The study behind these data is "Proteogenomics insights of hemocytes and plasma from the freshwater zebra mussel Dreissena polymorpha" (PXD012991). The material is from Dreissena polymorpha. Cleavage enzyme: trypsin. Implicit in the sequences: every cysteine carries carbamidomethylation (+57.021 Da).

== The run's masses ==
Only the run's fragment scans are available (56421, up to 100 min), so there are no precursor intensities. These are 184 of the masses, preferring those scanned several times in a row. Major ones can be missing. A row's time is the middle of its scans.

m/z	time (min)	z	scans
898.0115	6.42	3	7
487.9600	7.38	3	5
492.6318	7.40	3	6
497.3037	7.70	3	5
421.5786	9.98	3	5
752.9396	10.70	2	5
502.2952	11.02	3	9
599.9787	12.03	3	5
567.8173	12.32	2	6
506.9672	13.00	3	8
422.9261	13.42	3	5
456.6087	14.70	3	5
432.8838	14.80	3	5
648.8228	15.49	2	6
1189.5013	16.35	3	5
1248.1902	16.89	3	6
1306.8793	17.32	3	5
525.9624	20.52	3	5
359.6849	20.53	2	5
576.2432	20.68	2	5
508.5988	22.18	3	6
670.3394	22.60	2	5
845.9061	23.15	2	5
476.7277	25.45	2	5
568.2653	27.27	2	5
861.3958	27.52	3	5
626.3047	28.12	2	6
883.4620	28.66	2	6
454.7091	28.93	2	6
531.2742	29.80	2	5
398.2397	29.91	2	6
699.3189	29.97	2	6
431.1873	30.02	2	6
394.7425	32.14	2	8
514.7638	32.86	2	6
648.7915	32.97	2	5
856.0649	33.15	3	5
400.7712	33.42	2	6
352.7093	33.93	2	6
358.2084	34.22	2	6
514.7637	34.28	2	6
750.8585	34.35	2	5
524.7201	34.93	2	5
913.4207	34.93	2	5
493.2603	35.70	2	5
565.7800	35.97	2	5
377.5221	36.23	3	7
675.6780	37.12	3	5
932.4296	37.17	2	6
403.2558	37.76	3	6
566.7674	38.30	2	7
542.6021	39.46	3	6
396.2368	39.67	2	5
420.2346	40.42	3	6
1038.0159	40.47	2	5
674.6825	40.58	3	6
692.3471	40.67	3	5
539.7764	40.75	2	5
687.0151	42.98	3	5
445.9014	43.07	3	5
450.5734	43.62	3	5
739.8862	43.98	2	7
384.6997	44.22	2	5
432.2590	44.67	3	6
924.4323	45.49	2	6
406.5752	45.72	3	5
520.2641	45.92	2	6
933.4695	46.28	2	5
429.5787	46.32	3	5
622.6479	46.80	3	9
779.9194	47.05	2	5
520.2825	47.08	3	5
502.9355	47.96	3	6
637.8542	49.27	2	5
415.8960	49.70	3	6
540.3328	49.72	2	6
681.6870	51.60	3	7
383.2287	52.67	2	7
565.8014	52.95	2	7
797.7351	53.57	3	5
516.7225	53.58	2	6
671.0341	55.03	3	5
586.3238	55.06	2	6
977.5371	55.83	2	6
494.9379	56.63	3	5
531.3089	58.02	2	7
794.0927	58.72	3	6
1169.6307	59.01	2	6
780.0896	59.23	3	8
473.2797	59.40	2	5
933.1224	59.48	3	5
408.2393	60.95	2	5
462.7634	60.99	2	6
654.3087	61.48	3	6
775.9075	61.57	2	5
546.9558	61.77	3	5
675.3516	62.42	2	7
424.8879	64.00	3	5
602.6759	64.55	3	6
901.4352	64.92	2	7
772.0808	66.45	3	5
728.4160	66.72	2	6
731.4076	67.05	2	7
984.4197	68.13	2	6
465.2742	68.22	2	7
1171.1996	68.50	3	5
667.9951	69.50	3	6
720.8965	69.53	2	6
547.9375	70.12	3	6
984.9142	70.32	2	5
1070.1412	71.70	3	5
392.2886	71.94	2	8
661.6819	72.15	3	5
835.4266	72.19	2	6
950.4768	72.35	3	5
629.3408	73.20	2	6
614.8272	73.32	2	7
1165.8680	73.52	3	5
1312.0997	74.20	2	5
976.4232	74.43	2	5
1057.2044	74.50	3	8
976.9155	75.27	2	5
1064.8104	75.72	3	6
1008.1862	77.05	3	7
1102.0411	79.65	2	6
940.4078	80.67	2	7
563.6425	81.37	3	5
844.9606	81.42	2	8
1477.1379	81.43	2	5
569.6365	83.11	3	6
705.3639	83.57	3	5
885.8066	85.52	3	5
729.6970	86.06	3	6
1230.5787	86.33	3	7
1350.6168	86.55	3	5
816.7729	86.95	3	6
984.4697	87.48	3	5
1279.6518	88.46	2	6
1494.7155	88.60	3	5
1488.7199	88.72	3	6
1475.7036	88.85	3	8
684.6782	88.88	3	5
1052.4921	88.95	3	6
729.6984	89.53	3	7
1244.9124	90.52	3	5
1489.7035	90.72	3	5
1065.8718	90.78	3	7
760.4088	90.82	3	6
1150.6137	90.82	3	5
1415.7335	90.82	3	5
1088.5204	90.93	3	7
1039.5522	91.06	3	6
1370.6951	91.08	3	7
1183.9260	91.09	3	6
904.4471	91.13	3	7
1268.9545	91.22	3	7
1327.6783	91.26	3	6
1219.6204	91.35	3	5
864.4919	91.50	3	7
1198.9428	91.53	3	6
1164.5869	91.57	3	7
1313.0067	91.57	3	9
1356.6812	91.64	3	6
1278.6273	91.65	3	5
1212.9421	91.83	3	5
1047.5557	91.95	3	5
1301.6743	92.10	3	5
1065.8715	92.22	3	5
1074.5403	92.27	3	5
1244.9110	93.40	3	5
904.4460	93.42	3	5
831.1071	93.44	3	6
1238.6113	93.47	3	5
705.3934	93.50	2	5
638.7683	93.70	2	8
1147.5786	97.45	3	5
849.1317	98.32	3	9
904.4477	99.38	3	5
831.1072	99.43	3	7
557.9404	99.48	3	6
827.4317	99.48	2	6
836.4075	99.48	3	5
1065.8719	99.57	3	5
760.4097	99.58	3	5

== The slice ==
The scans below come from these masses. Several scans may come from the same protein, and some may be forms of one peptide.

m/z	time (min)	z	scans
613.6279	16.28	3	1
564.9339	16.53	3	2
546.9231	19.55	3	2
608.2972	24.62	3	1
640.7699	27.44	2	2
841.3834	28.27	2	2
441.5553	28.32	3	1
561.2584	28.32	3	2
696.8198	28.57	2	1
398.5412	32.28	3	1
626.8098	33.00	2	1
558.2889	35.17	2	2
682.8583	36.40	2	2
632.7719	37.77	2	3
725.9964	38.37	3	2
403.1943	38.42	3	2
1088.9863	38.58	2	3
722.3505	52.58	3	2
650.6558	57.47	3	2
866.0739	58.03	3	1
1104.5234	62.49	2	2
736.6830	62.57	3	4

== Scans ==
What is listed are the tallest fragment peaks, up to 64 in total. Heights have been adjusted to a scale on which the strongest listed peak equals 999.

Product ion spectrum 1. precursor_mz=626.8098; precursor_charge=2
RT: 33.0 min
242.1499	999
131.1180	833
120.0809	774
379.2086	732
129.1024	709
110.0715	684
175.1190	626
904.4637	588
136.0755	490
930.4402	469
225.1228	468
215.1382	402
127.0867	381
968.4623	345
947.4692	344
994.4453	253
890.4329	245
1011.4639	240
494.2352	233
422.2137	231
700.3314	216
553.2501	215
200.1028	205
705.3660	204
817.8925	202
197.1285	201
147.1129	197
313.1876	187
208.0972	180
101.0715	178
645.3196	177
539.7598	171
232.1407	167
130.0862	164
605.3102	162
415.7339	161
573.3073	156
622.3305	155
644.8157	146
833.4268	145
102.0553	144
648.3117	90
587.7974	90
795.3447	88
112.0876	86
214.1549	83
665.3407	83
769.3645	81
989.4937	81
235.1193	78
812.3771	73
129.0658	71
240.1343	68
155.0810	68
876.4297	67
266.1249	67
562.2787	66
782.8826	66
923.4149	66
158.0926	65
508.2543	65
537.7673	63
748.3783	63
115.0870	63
Matched peaks: 242.1499 b2, 120.0809 immonium F, 379.2086 y3, 175.1190 y1, 225.1228 b2-NH3, 947.4692 y8-CH4SO, 994.4453 y8-NH3, 1011.4639 y8, 494.2352 y4, 313.1876 b3, 101.0715 immonium Q, 539.7598 b9^2, 232.1407 y2, 648.3117 y5-NH3, 795.3447 y6-NH3, 112.0876 immonium R-NH3, 214.1549 a2, 665.3407 y5, 812.3771 y6, 876.4297 y7-CH4SO, 923.4149 y7-NH3, 158.0926 y1-NH3, 748.3783 y6-CH4SO
Interpretation: LQAQM[+15.9949]K[+43.0058]DFGR (0.90)
From: Myosin motor domain-containing protein (DPMN_026642, A0A9D4RDQ0)

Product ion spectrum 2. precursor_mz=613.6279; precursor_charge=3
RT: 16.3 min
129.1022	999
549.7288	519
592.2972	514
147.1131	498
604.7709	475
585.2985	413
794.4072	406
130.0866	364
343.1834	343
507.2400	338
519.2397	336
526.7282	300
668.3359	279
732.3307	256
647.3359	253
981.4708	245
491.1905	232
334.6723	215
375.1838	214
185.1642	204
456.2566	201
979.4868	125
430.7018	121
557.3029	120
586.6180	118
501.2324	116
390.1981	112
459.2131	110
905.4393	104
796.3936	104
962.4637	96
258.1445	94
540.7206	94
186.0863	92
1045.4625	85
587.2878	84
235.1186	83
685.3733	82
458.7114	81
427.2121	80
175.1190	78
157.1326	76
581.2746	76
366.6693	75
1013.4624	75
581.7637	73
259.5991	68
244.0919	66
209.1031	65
Matched peaks: 129.1022 y1-H2O, 592.2972 precursor-CH4SO^3, 147.1131 y1, 585.2985 b5, 794.4072 y6, 130.0866 y1-NH3, 519.2397 y4, 668.3359 b6-CH4SO, 732.3307 b6, 647.3359 y5, 981.4708 b9-CH4SO, 456.2566 b4, 979.4868 y8, 430.7018 b7^2, 557.3029 a5, 501.2324 y4-H2O, 390.1981 y3, 459.2131 b8^2, 905.4393 y7-NH3, 796.3936 b7-CH4SO, 962.4637 y8-NH3, 258.1445 y2-H2O, 1045.4625 b9, 157.1326 a2, 366.6693 b6^2
Interpretation: LARDEM[+15.9949]QGQFKENEK (0.99)
From: Myosin motor domain-containing protein (DPMN_026642, A0A9D4RDQ0)

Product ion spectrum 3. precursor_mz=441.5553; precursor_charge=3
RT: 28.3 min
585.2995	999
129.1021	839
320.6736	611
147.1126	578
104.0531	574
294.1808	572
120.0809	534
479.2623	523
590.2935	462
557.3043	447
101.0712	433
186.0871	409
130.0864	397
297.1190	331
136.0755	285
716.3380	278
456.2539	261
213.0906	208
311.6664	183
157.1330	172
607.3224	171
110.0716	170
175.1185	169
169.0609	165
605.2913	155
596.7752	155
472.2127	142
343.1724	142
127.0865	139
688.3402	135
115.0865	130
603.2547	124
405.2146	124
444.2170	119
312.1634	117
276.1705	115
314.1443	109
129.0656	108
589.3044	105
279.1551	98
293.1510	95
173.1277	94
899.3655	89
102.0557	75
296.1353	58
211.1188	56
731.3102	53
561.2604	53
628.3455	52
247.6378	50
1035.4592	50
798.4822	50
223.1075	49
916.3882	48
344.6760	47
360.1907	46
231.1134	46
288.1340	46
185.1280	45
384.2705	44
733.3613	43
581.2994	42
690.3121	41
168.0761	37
Against scan 2, the neutral mass is about 516.22 Da lighter. Shared peaks include that scan's b4, b5 and y1.
Matched peaks: 585.2995 b5, 129.1021 y1-H2O, 147.1126 y1, 104.0531 immonium M, 294.1808 y2, 120.0809 immonium F, 479.2623 y4, 590.2935 y5-NH3, 557.3043 a5, 101.0712 immonium Q, 186.0871 QG internal, 130.0864 y1-NH3, 716.3380 b6, 456.2539 b4, 157.1330 a2, 607.3224 y5, 605.2913 y10^2, 596.7752 y10-NH3^2, 472.2127 ARDE internal, 343.1724 ARD internal, 688.3402 a6, 405.2146 y3-NH3, 276.1705 y2-H2O, 314.1443 QGQ internal, 293.1510 b5^2, 102.0557 immonium E, 561.2604 y9-NH3^2, 185.1280 b2
Interpretation: LARDEMQGQFK (0.99)
From: Myosin motor domain-containing protein (DPMN_026642, A0A9D4RDQ0)

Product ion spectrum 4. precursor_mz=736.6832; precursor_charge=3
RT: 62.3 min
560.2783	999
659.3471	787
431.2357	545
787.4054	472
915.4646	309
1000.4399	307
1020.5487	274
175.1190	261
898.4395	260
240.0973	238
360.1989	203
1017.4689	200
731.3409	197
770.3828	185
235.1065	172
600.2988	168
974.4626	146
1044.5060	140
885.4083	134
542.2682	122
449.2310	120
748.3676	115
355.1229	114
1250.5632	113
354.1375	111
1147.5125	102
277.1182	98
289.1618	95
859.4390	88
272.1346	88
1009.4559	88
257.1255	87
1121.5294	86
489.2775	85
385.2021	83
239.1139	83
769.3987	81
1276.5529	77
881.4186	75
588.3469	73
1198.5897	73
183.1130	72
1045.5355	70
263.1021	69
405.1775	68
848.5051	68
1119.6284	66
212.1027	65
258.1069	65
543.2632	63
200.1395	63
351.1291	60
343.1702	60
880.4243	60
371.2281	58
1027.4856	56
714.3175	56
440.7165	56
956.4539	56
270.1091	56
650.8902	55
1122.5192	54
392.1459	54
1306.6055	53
Matched peaks: 560.2783 y5, 659.3471 y6, 431.2357 y4, 787.4054 y7, 915.4646 y8, 1000.4399 b8-NH3, 175.1190 y1, 898.4395 y8-NH3, 240.0973 EQ-H2O internal, 360.1989 y3, 1017.4689 b8, 731.3409 b6, 770.3828 y7-NH3, 235.1065 DF-CO internal, 600.2988 b5, 1044.5060 y9, 885.4083 b7-NH3, 542.2682 y5-H2O, 449.2310 y8-H2O^2, 1147.5125 b9-NH3, 277.1182 FE internal, 289.1618 y2, 272.1346 y2-NH3, 257.1255 QQ internal, 385.2021 y7-H2O^2, 769.3987 y7-H2O, 1276.5529 b10-NH3, 263.1021 DF internal, 405.1775 FEQ internal, 258.1069 EQ internal, 343.1702 y3-NH3, 371.2281 b3, 1027.4856 y9-NH3, 714.3175 b6-NH3, 392.1459 DFE internal, 1306.6055 y11
Interpretation: KLENDMK[+43.0058]DFEQQVEAANR (0.90)
From: Myosin motor domain-containing protein (DPMN_026642, A0A9D4RDQ0)

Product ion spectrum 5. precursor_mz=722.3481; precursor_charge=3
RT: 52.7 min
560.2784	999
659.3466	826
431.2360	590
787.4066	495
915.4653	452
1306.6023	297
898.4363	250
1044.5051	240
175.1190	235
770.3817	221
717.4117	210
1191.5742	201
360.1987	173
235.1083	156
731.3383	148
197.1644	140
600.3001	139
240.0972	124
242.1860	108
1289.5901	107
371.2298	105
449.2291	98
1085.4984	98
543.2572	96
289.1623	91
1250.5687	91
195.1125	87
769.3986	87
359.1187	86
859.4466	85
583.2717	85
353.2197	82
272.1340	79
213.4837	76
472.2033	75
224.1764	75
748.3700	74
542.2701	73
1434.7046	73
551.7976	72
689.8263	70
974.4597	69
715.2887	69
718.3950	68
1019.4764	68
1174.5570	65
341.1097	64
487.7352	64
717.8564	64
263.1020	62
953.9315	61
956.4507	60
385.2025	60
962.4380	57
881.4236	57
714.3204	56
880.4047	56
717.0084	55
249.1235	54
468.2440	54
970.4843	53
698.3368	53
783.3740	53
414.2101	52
Compared with scan 4, the neutral mass is about 43.01 Da lighter. Recurring here: that scan's y3, y4, y5, y6, y7, y8, y9 and y11. Moved by the same mass: that scan's b8 to 974.4597.
Matched peaks: 560.2784 y5, 659.3466 y6, 431.2360 y4, 787.4066 y7, 915.4653 y8, 1306.6023 y11, 898.4363 y8-NH3, 1044.5051 y9, 175.1190 y1, 770.3817 y7-NH3, 1191.5742 y10, 360.1987 y3, 235.1083 DF-CO internal, 731.3383 b6, 600.3001 b5, 242.1860 b2, 1289.5901 y11-NH3, 371.2298 b3, 449.2291 y8-H2O^2, 543.2572 y5-NH3, 289.1623 y2, 1250.5687 b10, 769.3986 y7-H2O, 359.1187 END internal, 583.2717 b5-NH3, 353.2197 b3-H2O, 272.1340 y2-NH3, 472.2033 LEND internal, 224.1764 b2-H2O, 542.2701 y5-H2O, 1434.7046 y12, 689.8263 b11^2, 974.4597 b8, 1174.5570 y10-NH3, 341.1097 END-H2O internal, 487.7352 b8^2, 717.8564 y12^2, 263.1020 DF internal, 956.4507 b8-H2O, 385.2025 y7-H2O^2, 962.4380 y16^2, 714.3204 b6-NH3, 468.2440 b4-NH3, 783.3740 y13^2, 414.2101 y4-NH3
Interpretation: KLENDMKDFEQQVEAANR (0.99)
From: Myosin motor domain-containing protein (DPMN_026642, A0A9D4RDQ0)

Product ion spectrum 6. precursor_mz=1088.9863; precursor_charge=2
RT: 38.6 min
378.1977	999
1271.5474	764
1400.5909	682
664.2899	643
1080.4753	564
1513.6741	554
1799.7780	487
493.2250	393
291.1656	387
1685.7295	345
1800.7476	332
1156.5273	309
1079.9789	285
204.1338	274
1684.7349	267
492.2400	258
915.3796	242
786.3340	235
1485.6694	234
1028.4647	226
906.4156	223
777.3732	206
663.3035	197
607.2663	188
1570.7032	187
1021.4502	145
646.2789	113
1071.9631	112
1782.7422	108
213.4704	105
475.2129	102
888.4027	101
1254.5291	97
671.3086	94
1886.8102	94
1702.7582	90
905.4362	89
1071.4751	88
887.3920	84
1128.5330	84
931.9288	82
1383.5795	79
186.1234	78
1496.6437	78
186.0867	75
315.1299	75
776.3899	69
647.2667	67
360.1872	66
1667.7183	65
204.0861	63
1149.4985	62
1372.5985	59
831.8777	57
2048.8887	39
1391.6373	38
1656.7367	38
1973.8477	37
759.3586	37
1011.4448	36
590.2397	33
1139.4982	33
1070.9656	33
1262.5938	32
Matched peaks: 378.1977 y4, 1271.5474 b11, 1400.5909 b12, 664.2899 y7, 1080.4753 precursor-NH3^2, 1513.6741 b13, 1799.7780 b16, 493.2250 y5, 291.1656 y3, 1685.7295 b15 13C, 1156.5273 b10, 1079.9789 precursor-H2O^2, 204.1338 y2, 1684.7349 b15, 915.3796 b8, 786.3340 b7, 1028.4647 b9, 906.4156 y9, 777.3732 y8, 607.2663 y6, 1570.7032 b14, 1021.4502 y10, 646.2789 y7-H2O, 1782.7422 b16-NH3, 475.2129 y5-H2O, 888.4027 y9-H2O, 1254.5291 b11-NH3, 671.3086 b6, 1886.8102 b17, 887.3920 y16-H2O^2, 1128.5330 a10, 931.9288 y17^2, 1383.5795 b12-NH3, 186.1234 y2-H2O, 1496.6437 b13-NH3, 186.0867 b2, 315.1299 b3, 647.2667 y7-NH3, 360.1872 y4-H2O, 1667.7183 b15-NH3, 1149.4985 y11, 1372.5985 a12, 831.8777 y15^2, 1391.6373 y13, 1656.7367 a15, 1973.8477 b18, 759.3586 y8-H2O, 1011.4448 b9-NH3, 590.2397 y6-NH3, 1139.4982 b10-NH3, 1262.5938 y12
Interpretation: NAEAERDELQDEIGNN[+0.9840]SSGK (0.90); alternatively NAEAERDELQDEIGN[+0.9840]NSSGK (0.05)
These differ only in where the modification sits.
From: Myosin motor domain-containing protein (DPMN_026642, A0A9D4RDQ0)

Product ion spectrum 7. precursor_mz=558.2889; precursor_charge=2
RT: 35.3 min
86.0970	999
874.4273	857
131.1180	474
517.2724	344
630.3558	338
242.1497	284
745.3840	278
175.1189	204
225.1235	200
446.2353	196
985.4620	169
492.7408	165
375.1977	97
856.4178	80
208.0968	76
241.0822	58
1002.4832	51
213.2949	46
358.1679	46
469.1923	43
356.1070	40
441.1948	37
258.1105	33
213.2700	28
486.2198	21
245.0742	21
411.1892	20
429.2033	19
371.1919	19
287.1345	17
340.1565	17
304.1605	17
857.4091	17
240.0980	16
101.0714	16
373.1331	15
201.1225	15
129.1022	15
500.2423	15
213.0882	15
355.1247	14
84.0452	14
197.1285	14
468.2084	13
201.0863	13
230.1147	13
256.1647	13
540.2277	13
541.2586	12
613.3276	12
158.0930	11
Matched peaks: 86.0970 immonium L/I, 874.4273 y8, 517.2724 y5, 630.3558 y6, 242.1497 b2, 745.3840 y7, 175.1189 y1, 225.1235 b2-NH3, 446.2353 y4, 985.4620 y9-NH3, 492.7408 y9-H2O^2, 375.1977 y3, 856.4178 y8-H2O, 1002.4832 y9, 358.1679 y3-NH3, 469.1923 b4-NH3, 258.1105 QE internal, 486.2198 b4, 245.0742 ED internal, 371.1919 b3, 287.1345 y2-NH3, 304.1605 y2, 240.0980 QE-H2O internal, 101.0714 immonium Q, 373.1331 QED internal, 500.2423 y5-NH3, 355.1247 QED-H2O internal, 84.0452 immonium E-H2O, 468.2084 b4-H2O, 201.0863 AE internal, 230.1147 QE-CO internal, 256.1647 LAA internal, 613.3276 y6-NH3, 158.0930 y1-NH3
Interpretation: LQEDLAAAER (0.99)
From: Myosin motor domain-containing protein (DPMN_026642, A0A9D4RDQ0)

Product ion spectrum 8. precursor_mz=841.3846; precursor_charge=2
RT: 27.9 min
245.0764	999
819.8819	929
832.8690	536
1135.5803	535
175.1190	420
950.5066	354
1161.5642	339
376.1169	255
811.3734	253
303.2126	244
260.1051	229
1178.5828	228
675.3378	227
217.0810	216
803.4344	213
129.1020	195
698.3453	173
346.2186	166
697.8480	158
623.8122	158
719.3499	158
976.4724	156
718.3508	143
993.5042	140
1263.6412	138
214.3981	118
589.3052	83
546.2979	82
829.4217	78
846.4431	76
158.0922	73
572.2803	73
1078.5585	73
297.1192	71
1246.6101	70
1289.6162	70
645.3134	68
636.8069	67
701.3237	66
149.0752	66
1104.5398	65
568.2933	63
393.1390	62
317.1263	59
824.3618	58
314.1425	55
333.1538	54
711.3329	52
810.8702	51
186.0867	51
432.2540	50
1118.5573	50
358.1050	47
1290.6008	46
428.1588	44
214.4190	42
Matched peaks: no assignments
Interpretation: no reliable match

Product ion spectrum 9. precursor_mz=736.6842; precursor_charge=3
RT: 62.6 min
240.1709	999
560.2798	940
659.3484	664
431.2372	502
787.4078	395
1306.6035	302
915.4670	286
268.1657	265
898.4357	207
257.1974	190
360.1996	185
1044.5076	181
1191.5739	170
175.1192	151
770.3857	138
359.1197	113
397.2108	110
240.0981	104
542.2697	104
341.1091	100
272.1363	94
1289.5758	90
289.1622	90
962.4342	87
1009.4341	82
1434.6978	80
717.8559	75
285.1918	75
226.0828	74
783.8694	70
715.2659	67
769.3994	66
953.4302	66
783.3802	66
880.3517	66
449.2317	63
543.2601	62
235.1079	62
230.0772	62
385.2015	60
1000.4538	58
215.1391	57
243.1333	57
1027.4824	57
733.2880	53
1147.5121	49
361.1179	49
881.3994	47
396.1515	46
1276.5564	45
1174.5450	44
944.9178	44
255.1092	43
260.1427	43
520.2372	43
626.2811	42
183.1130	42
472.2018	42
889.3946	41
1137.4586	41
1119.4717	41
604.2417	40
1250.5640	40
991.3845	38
The same precursor as scan 4 and at about the same time. A modification may sit on another residue here, which would move the fragments between the two sites. Recurring here: scan 4's y3, y4, y5, y6, y7, y8, y9 and y11.
Matched peaks: 560.2798 y5, 659.3484 y6, 431.2372 y4, 787.4078 y7, 1306.6035 y11, 915.4670 y8, 268.1657 b2-NH3, 898.4357 y8-NH3, 257.1974 a2, 360.1996 y3, 1044.5076 y9, 1191.5739 y10, 175.1192 y1, 770.3857 y7-NH3, 359.1197 END internal, 397.2108 b3-NH3, 542.2697 y5-H2O, 341.1091 END-H2O internal, 272.1363 y2-NH3, 1289.5758 y11-NH3, 289.1622 y2, 962.4342 y16^2, 1434.6978 y12, 717.8559 y12^2, 285.1918 b2, 769.3994 y7-H2O, 953.4302 y16-H2O^2, 783.3802 y13^2, 449.2317 y8-H2O^2, 230.0772 ND internal, 385.2015 y7-H2O^2, 215.1391 LE-CO internal, 243.1333 LE internal, 1027.4824 y9-NH3, 1147.5121 b9-NH3, 361.1179 NDM internal, 1276.5564 b10-NH3, 1174.5450 y10-NH3, 260.1427 MK internal, 520.2372 KDFE internal, 626.2811 b5-NH3, 472.2018 LEND internal
Interpretation: K[+43.0058]LENDMKDFEQQVEAANR (0.65); alternatively [+43.0058]-KLENDMKDFEQQVEAANR (0.25)
These differ only in where the modification sits.
From: Myosin motor domain-containing protein (DPMN_026642, A0A9D4RDQ0)

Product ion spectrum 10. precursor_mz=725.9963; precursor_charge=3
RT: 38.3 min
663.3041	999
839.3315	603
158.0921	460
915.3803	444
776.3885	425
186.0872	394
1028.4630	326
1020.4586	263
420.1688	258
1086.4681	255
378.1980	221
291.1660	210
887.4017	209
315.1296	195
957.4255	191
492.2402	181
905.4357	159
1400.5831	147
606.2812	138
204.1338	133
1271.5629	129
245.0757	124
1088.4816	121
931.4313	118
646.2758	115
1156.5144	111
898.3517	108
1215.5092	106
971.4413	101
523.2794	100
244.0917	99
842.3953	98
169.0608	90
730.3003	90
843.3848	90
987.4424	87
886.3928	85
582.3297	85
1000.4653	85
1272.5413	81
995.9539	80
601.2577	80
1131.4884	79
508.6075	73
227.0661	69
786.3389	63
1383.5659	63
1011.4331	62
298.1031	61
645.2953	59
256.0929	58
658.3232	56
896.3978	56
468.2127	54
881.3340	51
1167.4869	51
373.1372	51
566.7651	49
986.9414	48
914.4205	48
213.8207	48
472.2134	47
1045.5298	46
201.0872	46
Against scan 6, the neutral mass is about 0.99 Da lighter. Shared peaks include that scan's b7, b8, b9, b10, b12, y2, y3 and y4. Shifted by that mass: scan 6's y5 to 492.2402, y6 to 606.2812, y7 to 663.3041, y8 to 776.3885, y9 to 905.4357.
Matched peaks: 663.3041 y7, 158.0921 a2, 915.3803 b8, 776.3885 y8, 186.0872 b2, 1028.4630 b9, 1020.4586 y10, 378.1980 y4, 291.1660 y3, 887.4017 y16-NH3^2, 315.1296 b3, 492.2402 y5, 905.4357 y9, 1400.5831 b12, 606.2812 y6, 204.1338 y2, 245.0757 DE internal, 931.4313 y17^2, 646.2758 y7-NH3, 1156.5144 b10, 898.3517 b8-NH3, 244.0917 QD internal, 169.0608 b2-NH3, 987.4424 y18-NH3^2, 1000.4653 a9, 995.9539 y18^2, 1131.4884 y11-NH3, 227.0661 DE-H2O internal, 786.3389 b7, 1383.5659 b12-NH3, 1011.4331 b9-NH3, 298.1031 b3-NH3, 645.2953 y7-H2O, 373.1372 QDE internal, 472.2134 AERD internal, 201.0872 AE internal
Interpretation: NAEAERDELQDEIGNNSSGK (0.99)
From: Myosin motor domain-containing protein (DPMN_026642, A0A9D4RDQ0)

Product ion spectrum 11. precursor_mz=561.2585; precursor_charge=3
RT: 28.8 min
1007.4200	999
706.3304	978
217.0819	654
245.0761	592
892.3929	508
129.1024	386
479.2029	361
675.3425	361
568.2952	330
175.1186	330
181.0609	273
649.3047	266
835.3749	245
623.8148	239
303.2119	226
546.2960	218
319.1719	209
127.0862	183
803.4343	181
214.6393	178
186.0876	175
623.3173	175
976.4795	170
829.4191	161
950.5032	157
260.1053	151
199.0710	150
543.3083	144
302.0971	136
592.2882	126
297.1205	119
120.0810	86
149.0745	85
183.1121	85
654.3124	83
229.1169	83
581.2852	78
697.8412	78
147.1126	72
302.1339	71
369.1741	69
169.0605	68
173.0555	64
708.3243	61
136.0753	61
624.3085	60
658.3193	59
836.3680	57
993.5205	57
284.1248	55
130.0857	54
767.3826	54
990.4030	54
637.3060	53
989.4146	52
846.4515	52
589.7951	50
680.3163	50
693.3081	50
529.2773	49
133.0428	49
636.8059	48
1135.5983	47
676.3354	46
Matched peaks: 1007.4200 b8, 675.3425 y5, 568.2952 y9^2, 175.1186 y1, 623.8148 y10-NH3^2, 303.2119 y2, 546.2960 y4, 803.4343 y6, 623.3173 y10-H2O^2, 950.5032 y7, 120.0810 immonium F, 697.8412 y11^2, 658.3193 y5-NH3, 990.4030 b8-NH3, 989.4146 b8-H2O, 529.2773 y4-NH3, 1135.5983 y9
Interpretation: [+43.0058]-DEMQGQFKENEKR (0.15); alternatively DEMQGQFK[+43.0058]ENEKR (0.10); alternatively other (0.75)
These differ only in where the modification sits.
From: Myosin motor domain-containing protein (DPMN_026642, A0A9D4RDQ0), if the peptide is right

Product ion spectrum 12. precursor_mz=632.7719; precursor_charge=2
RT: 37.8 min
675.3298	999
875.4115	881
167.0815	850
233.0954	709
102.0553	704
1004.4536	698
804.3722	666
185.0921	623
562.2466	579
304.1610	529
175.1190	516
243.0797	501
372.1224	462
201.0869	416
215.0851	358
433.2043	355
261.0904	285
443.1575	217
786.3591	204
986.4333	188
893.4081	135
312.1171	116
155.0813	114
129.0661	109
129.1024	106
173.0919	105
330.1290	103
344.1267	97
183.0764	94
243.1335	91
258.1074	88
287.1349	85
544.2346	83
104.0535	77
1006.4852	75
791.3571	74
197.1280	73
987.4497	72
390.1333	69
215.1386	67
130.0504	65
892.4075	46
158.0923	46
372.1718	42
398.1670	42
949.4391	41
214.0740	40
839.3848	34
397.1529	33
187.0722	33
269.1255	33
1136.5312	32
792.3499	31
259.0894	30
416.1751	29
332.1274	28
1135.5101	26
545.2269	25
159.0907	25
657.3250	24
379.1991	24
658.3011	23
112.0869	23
Matched peaks: 675.3298 y5, 875.4115 y7, 233.0954 a2, 102.0553 a1, 1004.4536 y8, 804.3722 y6, 562.2466 y4, 304.1610 y2, 175.1190 y1, 243.0797 b2-H2O, 372.1224 b3-H2O, 201.0869 EA internal, 433.2043 y3, 261.0904 b2, 443.1575 b4-H2O, 786.3591 y6-H2O, 312.1171 EAE-H2O internal, 173.0919 EA-CO internal, 330.1290 EAE internal, 183.0764 EA-H2O internal, 243.1335 EL internal, 287.1349 y2-NH3, 544.2346 y4-H2O, 104.0535 immonium M, 390.1333 b3, 215.1386 EL-CO internal, 158.0923 y1-NH3, 416.1751 y3-NH3, 332.1274 MEA internal, 657.3250 y5-H2O, 658.3011 y5-NH3, 112.0869 immonium R-NH3
Interpretation: EMEAELEEER (0.99)
From: Myosin motor domain-containing protein (DPMN_026642, A0A9D4RDQ0)

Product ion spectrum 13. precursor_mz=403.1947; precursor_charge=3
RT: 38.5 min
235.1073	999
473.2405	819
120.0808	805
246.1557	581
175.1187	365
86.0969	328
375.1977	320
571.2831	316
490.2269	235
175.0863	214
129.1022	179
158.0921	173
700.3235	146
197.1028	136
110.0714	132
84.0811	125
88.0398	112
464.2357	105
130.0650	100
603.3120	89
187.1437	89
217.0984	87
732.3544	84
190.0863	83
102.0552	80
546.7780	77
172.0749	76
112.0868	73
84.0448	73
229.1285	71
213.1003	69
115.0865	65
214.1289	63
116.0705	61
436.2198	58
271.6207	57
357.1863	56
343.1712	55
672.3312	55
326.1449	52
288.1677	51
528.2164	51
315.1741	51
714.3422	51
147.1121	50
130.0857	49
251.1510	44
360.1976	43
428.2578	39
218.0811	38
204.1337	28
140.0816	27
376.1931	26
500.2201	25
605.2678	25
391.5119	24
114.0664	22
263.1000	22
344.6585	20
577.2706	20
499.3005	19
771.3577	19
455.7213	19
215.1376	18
Matched peaks: 235.1073 a2, 473.2405 y8^2, 120.0808 immonium F, 246.1557 y2, 175.1187 y1, 86.0969 immonium L/I, 375.1977 y3, 490.2269 y4, 158.0921 y1-NH3, 88.0398 a1, 464.2357 y8-H2O^2, 603.3120 y5, 732.3544 y6, 102.0552 immonium E, 546.7780 y9^2, 112.0868 immonium R-NH3, 84.0448 immonium E-H2O, 229.1285 y2-NH3, 214.1289 GR internal, 436.2198 y7-NH3^2, 357.1863 y3-H2O, 343.1712 GRE internal, 714.3422 y6-H2O, 605.2678 b5, 263.1000 b2, 577.2706 a5
Interpretation: DFGRELDEAR (0.99)
From: Myosin motor domain-containing protein (DPMN_026642, A0A9D4RDQ0)

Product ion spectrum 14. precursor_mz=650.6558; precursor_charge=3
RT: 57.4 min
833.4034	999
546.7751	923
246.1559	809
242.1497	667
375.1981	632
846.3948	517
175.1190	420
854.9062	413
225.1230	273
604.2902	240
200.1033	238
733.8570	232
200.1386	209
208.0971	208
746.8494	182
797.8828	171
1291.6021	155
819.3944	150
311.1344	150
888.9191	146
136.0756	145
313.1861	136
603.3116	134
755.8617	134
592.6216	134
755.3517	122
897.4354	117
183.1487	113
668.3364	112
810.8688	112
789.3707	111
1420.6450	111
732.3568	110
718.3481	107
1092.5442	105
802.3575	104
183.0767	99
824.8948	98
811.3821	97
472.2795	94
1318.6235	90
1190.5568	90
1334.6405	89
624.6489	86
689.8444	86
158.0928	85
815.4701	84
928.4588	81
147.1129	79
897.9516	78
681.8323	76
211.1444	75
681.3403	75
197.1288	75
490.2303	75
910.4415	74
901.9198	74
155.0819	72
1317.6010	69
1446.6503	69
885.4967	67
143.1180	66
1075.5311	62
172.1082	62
Against scan 1, this peptide measures about 697.34 Da heavier. Recurring here: scan 1's b2, b3 and y1.
Matched peaks: 546.7751 y9^2, 246.1559 y2, 242.1497 b2, 375.1981 y3, 846.3948 y14-NH3^2, 175.1190 y1, 854.9062 y14^2, 225.1230 b2-NH3, 604.2902 y10^2, 200.1033 QA internal, 746.8494 y12-NH3^2, 819.3944 y13^2, 313.1861 b3, 603.3116 y5, 755.3517 y12^2, 810.8688 y13-NH3^2, 732.3568 y6, 1092.5442 y9, 1190.5568 y10-NH3, 689.8444 y11^2, 158.0928 y1-NH3, 928.4588 y8-NH3, 490.2303 y4, 1075.5311 y9-NH3, 172.1082 QA-CO internal
Interpretation: LQAQMK[+43.0058]DFGRELDEAR (0.85); alternatively other (0.15)
From: Myosin motor domain-containing protein (DPMN_026642, A0A9D4RDQ0)

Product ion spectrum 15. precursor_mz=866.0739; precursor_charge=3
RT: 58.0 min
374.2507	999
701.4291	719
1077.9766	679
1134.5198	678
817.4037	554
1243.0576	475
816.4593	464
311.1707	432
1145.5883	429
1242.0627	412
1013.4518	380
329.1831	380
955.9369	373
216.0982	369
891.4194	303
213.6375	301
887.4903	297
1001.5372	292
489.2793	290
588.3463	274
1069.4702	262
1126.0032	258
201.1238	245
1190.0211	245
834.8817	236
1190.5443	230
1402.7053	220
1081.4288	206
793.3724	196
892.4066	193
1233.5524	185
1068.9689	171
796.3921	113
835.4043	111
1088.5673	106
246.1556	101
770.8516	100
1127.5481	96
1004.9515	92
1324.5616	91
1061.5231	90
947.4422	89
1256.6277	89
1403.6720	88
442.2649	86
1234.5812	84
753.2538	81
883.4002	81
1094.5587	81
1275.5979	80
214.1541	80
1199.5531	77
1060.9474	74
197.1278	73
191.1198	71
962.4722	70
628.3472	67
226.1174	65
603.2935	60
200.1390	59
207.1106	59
Matched peaks: 374.2507 y3, 701.4291 y6, 1077.9766 y19^2, 1134.5198 y20^2, 816.4593 y7, 311.1707 b3-H2O, 1145.5883 y11, 1242.0627 y22^2, 1013.4518 y18^2, 329.1831 b3, 955.9369 y17^2, 216.0982 SQ internal, 891.4194 y16^2, 887.4903 y8, 1001.5372 y9, 489.2793 y4, 588.3463 y5, 1069.4702 y19-NH3^2, 1126.0032 y20-NH3^2, 201.1238 b2, 1190.0211 y21-NH3^2, 834.8817 y15^2, 1402.7053 y13, 1233.5524 y22-NH3^2, 1068.9689 y19-H2O^2, 1088.5673 y10, 246.1556 y2, 1004.9515 y18-NH3^2, 1256.6277 y12-NH3, 442.2649 b4, 200.1390 KA internal
Interpretation: ISQLEDELEDEQGSNADLVDKAR, carrying a sodium ion in place of a proton (+21.982 Da) at an undetermined site (0.90)
From: Myosin motor domain-containing protein (DPMN_026642, A0A9D4RDQ0)

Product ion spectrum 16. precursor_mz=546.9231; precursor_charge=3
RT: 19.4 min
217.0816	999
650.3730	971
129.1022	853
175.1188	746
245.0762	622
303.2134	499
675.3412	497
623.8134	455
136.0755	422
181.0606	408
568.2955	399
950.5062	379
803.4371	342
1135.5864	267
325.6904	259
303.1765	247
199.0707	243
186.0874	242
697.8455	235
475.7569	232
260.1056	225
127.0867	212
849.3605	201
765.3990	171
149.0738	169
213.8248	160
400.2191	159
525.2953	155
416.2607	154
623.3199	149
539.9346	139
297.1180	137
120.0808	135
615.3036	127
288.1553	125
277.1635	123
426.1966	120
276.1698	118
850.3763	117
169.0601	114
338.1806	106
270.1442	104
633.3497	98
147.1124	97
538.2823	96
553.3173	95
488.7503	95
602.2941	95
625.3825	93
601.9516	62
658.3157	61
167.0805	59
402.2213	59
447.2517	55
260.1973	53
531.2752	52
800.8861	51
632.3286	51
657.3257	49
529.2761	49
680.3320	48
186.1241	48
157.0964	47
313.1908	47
Matched peaks: 217.0816 a2, 175.1188 y1, 245.0762 b2, 303.2134 y2, 675.3412 y5, 623.8134 y10-NH3^2, 568.2955 y9^2, 950.5062 y7, 803.4371 y6, 1135.5864 y9, 186.0874 QG internal, 697.8455 y11^2, 475.7569 y7^2, 260.1056 MQ internal, 623.3199 y10-H2O^2, 120.0808 immonium F, 276.1698 FK internal, 658.3157 y5-NH3, 402.2213 y6^2, 531.2752 y8-NH3^2, 632.3286 y10^2, 657.3257 y5-H2O, 529.2761 y4-NH3
Interpretation: DEMQGQFKENEKR (0.99)
From: Myosin motor domain-containing protein (DPMN_026642, A0A9D4RDQ0)

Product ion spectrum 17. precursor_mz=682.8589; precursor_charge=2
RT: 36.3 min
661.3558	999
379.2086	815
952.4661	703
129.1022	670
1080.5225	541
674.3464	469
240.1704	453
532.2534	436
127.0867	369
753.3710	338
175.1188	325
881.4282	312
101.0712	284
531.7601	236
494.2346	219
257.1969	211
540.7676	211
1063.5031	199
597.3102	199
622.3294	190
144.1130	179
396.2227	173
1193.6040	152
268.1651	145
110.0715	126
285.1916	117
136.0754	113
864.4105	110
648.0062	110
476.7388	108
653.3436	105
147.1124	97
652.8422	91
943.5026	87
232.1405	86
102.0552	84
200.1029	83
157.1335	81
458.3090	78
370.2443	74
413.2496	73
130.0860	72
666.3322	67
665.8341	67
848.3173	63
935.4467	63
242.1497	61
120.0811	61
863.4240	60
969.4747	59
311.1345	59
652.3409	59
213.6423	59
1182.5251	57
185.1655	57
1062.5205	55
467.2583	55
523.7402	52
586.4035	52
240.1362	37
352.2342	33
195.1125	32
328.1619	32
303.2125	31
Relative to scan 1, this peptide measures about 112.10 Da heavier. Recurring here: scan 1's y1, y2, y3 and y4.
Matched peaks: 379.2086 y3, 952.4661 y8, 1080.5225 y9, 674.3464 precursor-NH3^2, 532.2534 y9-NH3^2, 753.3710 y6, 175.1188 y1, 881.4282 y7, 101.0712 immonium Q, 531.7601 y9-H2O^2, 494.2346 y4, 257.1969 a2, 540.7676 y9^2, 1063.5031 y9-NH3, 597.3102 y10^2, 622.3294 y5, 144.1130 a1, 396.2227 b3-NH3, 1193.6040 y10, 268.1651 b2-NH3, 285.1916 b2, 864.4105 y7-NH3, 476.7388 y8^2, 232.1405 y2, 200.1029 QA internal, 413.2496 b3, 935.4467 y8-NH3, 242.1497 LQ internal, 120.0811 immonium F, 863.4240 y7-H2O, 969.4747 b8-NH3, 1062.5205 y9-H2O, 467.2583 b4-NH3, 328.1619 QAQ internal
Interpretation: K[+43.0058]LQAQMKDFGR (0.85); alternatively other (0.15)
From: Myosin motor domain-containing protein (DPMN_026642, A0A9D4RDQ0)

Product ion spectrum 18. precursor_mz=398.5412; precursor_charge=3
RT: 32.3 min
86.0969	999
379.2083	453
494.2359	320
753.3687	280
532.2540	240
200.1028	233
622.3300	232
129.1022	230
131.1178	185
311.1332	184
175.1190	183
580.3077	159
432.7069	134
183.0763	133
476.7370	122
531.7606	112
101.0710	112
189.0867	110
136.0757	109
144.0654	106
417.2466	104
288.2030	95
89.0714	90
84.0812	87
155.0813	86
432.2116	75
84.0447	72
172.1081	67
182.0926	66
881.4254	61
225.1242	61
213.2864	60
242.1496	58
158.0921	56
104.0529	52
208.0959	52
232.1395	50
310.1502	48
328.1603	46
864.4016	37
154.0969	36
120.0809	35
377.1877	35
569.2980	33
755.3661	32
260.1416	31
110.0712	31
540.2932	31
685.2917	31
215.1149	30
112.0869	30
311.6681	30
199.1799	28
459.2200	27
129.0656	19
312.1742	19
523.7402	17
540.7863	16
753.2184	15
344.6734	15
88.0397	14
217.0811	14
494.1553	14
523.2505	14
Compared with scan 1, this peptide measures about 59.00 Da lighter. Recurring here: that scan's b2, y1, y2, y3 and y4. Moved by the same mass: scan 1's y6 to 753.3687.
Matched peaks: 86.0969 immonium L/I, 379.2083 y3, 494.2359 y4, 753.3687 y6, 532.2540 y9-NH3^2, 200.1028 QA internal, 622.3300 y5, 175.1190 y1, 432.7069 y7-NH3^2, 476.7370 y8^2, 531.7606 y9-H2O^2, 101.0710 immonium Q, 84.0812 immonium K-NH3, 432.2116 y7-H2O^2, 84.0447 immonium Q-NH3, 172.1081 QA-CO internal, 881.4254 y7, 225.1242 b2-NH3, 242.1496 b2, 158.0921 y1-NH3, 104.0529 immonium M, 232.1395 y2, 328.1603 QAQ internal, 864.4016 y7-NH3, 120.0809 immonium F, 377.1877 y6^2, 260.1416 MK internal, 215.1149 y2-NH3, 112.0869 immonium R-NH3, 311.6681 y5^2, 88.0397 immonium D
Interpretation: LQAQMKDFGR (0.99)
From: Myosin motor domain-containing protein (DPMN_026642, A0A9D4RDQ0)

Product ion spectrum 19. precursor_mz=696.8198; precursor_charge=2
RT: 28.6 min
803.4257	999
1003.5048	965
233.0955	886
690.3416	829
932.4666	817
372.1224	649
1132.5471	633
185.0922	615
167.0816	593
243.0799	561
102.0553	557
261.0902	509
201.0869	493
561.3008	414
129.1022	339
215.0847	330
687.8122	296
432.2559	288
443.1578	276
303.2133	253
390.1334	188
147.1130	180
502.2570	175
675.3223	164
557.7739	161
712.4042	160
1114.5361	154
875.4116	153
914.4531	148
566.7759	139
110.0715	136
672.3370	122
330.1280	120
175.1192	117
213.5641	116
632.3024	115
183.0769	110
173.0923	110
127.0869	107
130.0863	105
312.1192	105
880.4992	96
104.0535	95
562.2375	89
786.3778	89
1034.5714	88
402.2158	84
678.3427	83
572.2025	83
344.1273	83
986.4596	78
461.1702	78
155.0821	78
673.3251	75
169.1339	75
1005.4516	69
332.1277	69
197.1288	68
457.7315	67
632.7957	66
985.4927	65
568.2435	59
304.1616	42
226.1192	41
Relative to scan 12, the neutral mass is about 128.10 Da heavier. Shared peaks include that scan's b2 and b3. Shifted by that mass: scan 12's y1 to 303.2133 (y2 here), y2 to 432.2559 (y3 here), y3 to 561.3008 (y4 here), y4 to 690.3416 (y5 here), y5 to 803.4257 (y6 here).
Matched peaks: 803.4257 y6, 1003.5048 y8, 233.0955 a2, 690.3416 y5, 932.4666 y7, 372.1224 b3-H2O, 1132.5471 y9, 243.0799 b2-H2O, 102.0553 a1, 261.0902 b2, 201.0869 EA internal, 561.3008 y4, 129.1022 y1-H2O, 687.8122 precursor-H2O^2, 432.2559 y3, 443.1578 b4-H2O, 303.2133 y2, 390.1334 b3, 147.1130 y1, 502.2570 y8^2, 557.7739 y9-H2O^2, 1114.5361 y9-H2O, 914.4531 y7-H2O, 566.7759 y9^2, 672.3370 y5-H2O, 330.1280 EAE internal, 632.3024 y10^2, 183.0769 EA-H2O internal, 173.0923 EA-CO internal, 130.0863 y1-NH3, 312.1192 EAE-H2O internal, 104.0535 immonium M, 402.2158 y6^2, 572.2025 b5-H2O, 461.1702 b4, 332.1277 MEA internal, 457.7315 y7-H2O^2, 985.4927 y8-H2O
Interpretation: EMEAELEEERK (0.99)
From: Myosin motor domain-containing protein (DPMN_026642, A0A9D4RDQ0)

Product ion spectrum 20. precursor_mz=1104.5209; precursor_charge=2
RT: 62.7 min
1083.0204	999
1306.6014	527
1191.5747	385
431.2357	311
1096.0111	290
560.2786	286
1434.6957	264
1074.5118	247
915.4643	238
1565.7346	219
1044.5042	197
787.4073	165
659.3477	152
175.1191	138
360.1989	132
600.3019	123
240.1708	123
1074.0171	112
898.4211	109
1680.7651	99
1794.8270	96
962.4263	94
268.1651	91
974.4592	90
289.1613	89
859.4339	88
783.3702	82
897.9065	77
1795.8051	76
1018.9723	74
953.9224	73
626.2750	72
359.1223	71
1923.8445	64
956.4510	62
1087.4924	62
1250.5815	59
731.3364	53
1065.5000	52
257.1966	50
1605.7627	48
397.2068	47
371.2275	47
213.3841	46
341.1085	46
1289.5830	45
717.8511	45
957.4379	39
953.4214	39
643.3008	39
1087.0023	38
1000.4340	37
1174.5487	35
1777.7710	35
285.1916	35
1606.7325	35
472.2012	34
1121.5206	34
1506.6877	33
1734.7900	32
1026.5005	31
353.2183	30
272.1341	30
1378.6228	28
Same neutral mass as scan 4, at another charge and at about the same time. A modification may sit on another residue here, which would move the fragments between the two sites. Shared peaks include that scan's y3, y4, y5, y6, y7, y8, y9 and y11.
Matched peaks: 1306.6014 y11, 1191.5747 y10, 431.2357 y4, 1096.0111 precursor-NH3^2, 560.2786 y5, 1434.6957 y12, 915.4643 y8, 1565.7346 y13, 1044.5042 y9, 787.4073 y7, 659.3477 y6, 175.1191 y1, 360.1989 y3, 1680.7651 y14, 962.4263 y16^2, 268.1651 b2-NH3, 289.1613 y2, 783.3702 y13^2, 897.9065 y15^2, 1018.9723 y17^2, 953.9224 y16-NH3^2, 626.2750 b5-NH3, 359.1223 END internal, 1923.8445 y16, 257.1966 a2, 397.2068 b3-NH3, 341.1085 END-H2O internal, 1289.5830 y11-NH3, 717.8511 y12^2, 953.4214 y16-H2O^2, 643.3008 b5, 1000.4340 b8-NH3, 1174.5487 y10-NH3, 285.1916 b2, 472.2012 LEND internal, 1026.5005 y9-H2O, 272.1341 y2-NH3
Interpretation: [+43.0058]-KLENDMKDFEQQVEAANR (0.90)
From: Myosin motor domain-containing protein (DPMN_026642, A0A9D4RDQ0)

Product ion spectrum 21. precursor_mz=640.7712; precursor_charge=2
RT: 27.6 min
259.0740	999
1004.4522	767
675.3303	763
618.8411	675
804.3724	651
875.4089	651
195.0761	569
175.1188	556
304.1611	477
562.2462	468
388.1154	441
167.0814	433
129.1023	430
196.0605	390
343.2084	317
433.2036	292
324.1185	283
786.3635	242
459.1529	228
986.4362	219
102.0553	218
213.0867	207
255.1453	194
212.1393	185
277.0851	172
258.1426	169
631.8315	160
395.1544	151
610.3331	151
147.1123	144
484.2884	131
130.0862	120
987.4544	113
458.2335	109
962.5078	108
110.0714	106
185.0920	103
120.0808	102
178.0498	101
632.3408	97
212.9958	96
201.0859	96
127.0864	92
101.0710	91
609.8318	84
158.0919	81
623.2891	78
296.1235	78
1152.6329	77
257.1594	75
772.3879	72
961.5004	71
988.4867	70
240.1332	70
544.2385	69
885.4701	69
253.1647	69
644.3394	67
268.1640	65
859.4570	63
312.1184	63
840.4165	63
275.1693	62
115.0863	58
Compared with scan 12, the neutral mass is about 16.00 Da heavier. The peaks in common include that scan's y1, y2, y3, y4, y5, y6, y7 and y8. Moved by the same mass: scan 12's b2 to 277.0851.
Matched peaks: 259.0740 b2-H2O, 1004.4522 y8, 675.3303 y5, 804.3724 y6, 875.4089 y7, 175.1188 y1, 304.1611 y2, 562.2462 y4, 388.1154 b3-H2O, 433.2036 y3, 786.3635 y6-H2O, 459.1529 b4-H2O, 986.4362 y8-H2O, 102.0553 a1, 213.0867 b2-CH4SO, 277.0851 b2, 201.0859 EA internal, 158.0919 y1-NH3, 544.2385 y4-H2O
Interpretation: EM[+15.9949]EAELEEER (0.99)
From: Myosin motor domain-containing protein (DPMN_026642, A0A9D4RDQ0)

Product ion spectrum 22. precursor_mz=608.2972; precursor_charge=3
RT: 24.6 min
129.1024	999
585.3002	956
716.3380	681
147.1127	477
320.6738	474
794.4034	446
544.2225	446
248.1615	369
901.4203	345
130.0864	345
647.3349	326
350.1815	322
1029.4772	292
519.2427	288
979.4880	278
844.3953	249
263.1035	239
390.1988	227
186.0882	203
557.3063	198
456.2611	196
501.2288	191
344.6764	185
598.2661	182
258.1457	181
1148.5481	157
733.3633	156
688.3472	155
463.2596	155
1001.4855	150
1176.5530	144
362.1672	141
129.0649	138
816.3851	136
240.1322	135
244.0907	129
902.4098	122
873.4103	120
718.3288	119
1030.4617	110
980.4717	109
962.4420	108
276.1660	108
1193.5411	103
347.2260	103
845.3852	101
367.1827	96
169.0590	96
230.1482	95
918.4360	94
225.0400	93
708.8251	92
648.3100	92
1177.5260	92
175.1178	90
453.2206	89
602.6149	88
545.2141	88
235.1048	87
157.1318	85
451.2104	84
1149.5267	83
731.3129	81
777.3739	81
Compared with scan 2, the neutral mass is about 15.99 Da lighter. The peaks in common include scan 2's b4, b5, y1, y3, y4, y5, y6 and y8. Shifted by that mass, divided by the ion's charge: scan 2's b6 to 716.3380, b8^2 to 451.2104, b9 to 1029.4772.
Matched peaks: 129.1024 y1-H2O, 585.3002 b5, 716.3380 b6, 147.1127 y1, 794.4034 y6, 901.4203 b8, 130.0864 y1-NH3, 647.3349 y5, 1029.4772 b9, 519.2427 y4, 979.4880 y8, 844.3953 b7, 390.1988 y3, 186.0882 QG internal, 557.3063 a5, 456.2611 b4, 501.2288 y4-H2O, 258.1457 y2-H2O, 1148.5481 a10, 688.3472 a6, 1001.4855 a9, 1176.5530 b10, 244.0907 EN internal, 708.8251 b12-NH3^2, 453.2206 y7-NH3^2, 602.6149 precursor-NH3^3, 157.1318 a2, 451.2104 b8^2, 777.3739 y6-NH3
Interpretation: LARDEMQGQFKENEK (0.99)
From: Myosin motor domain-containing protein (DPMN_026642, A0A9D4RDQ0)

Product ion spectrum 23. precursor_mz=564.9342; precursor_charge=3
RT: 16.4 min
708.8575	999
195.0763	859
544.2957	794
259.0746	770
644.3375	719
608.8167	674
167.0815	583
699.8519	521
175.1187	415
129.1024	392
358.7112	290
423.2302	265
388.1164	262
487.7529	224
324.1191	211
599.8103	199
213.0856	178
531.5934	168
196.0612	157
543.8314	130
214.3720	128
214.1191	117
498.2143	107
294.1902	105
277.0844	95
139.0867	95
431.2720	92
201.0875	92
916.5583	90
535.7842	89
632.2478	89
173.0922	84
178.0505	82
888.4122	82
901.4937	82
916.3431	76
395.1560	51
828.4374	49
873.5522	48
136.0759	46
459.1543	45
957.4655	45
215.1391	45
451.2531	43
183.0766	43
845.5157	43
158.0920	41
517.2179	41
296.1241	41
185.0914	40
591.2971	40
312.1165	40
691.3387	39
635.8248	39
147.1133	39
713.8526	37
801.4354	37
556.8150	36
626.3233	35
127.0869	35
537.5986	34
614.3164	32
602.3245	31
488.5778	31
Matched peaks: 708.8575 y11^2, 544.2957 y8^2, 259.0746 b2-H2O, 644.3375 y10^2, 608.8167 y9^2, 699.8519 y11-H2O^2, 175.1187 y1, 358.7112 y5^2, 423.2302 y6^2, 388.1164 b3-H2O, 487.7529 y7^2, 599.8103 y9-H2O^2, 213.0856 b2-CH4SO, 294.1902 y4^2, 277.0844 b2, 431.2720 y3, 201.0875 EA internal, 535.7842 y8-NH3^2, 173.0922 EA-CO internal, 828.4374 y6-NH3, 459.1543 b4-H2O, 957.4655 y7-NH3, 183.0766 EA-H2O internal, 158.0920 y1-NH3, 635.8248 y10-NH3^2
Interpretation: EM[+15.9949]EAELEEERKQR (0.99)
From: Myosin motor domain-containing protein (DPMN_026642, A0A9D4RDQ0)

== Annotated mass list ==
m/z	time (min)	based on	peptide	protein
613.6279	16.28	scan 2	LARDEM[+15.9949]QGQFKENEK	Myosin motor domain-containing protein (A0A9D4RDQ0)
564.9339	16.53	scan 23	EM[+15.9949]EAELEEERKQR	Myosin motor domain-containing protein (A0A9D4RDQ0)
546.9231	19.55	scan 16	DEMQGQFKENEKR	Myosin motor domain-containing protein (A0A9D4RDQ0)
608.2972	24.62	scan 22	LARDEMQGQFKENEK	Myosin motor domain-containing protein (A0A9D4RDQ0)
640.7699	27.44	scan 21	EM[+15.9949]EAELEEER	Myosin motor domain-containing protein (A0A9D4RDQ0)
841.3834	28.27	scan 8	unknown	-
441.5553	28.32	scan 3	LARDEMQGQFK	Myosin motor domain-containing protein (A0A9D4RDQ0)
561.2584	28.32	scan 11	[+43.0058]-DEMQGQFKENEKR (only a guess)	Myosin motor domain-containing protein (A0A9D4RDQ0), if the peptide is right
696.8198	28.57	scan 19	EMEAELEEERK	Myosin motor domain-containing protein (A0A9D4RDQ0)
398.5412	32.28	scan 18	LQAQMKDFGR	Myosin motor domain-containing protein (A0A9D4RDQ0)
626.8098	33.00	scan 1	LQAQM[+15.9949]K[+43.0058]DFGR	Myosin motor domain-containing protein (A0A9D4RDQ0)
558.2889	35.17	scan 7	LQEDLAAAER	Myosin motor domain-containing protein (A0A9D4RDQ0)
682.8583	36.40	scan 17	K[+43.0058]LQAQMKDFGR	Myosin motor domain-containing protein (A0A9D4RDQ0)
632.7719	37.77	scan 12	EMEAELEEER	Myosin motor domain-containing protein (A0A9D4RDQ0)
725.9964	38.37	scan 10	NAEAERDELQDEIGNNSSGK	Myosin motor domain-containing protein (A0A9D4RDQ0)
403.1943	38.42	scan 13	DFGRELDEAR	Myosin motor domain-containing protein (A0A9D4RDQ0)
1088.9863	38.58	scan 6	NAEAERDELQDEIGNN[+0.9840]SSGK (site uncertain)	Myosin motor domain-containing protein (A0A9D4RDQ0)
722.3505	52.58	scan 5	KLENDMKDFEQQVEAANR	Myosin motor domain-containing protein (A0A9D4RDQ0)
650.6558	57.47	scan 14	LQAQMK[+43.0058]DFGRELDEAR	Myosin motor domain-containing protein (A0A9D4RDQ0)
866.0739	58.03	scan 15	ISQLEDELEDEQGSNADLVDKAR + a sodium ion in place of a proton (+21.982 Da) (site open)	Myosin motor domain-containing protein (A0A9D4RDQ0)
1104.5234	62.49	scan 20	[+43.0058]-KLENDMKDFEQQVEAANR	Myosin motor domain-containing protein (A0A9D4RDQ0)
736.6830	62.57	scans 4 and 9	KLENDMK[+43.0058]DFEQQVEAANR	Myosin motor domain-containing protein (A0A9D4RDQ0)

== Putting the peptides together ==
- Scans 1, 2, 3, 4, 5, 6, 7, 9, 10, 12, 13, 14, 15, 16, 17, 18, 19, 20, 21, 22 and 23: 14 peptides of Myosin motor domain-containing protein (DPMN_026642, A0A9D4RDQ0). These scans cover residues 1493-1505, 1514-1531, 1542-1574, 1585-1594, 1598-1617 and 1631-1653 of its 1856 residues. Scan 11 may belong here too.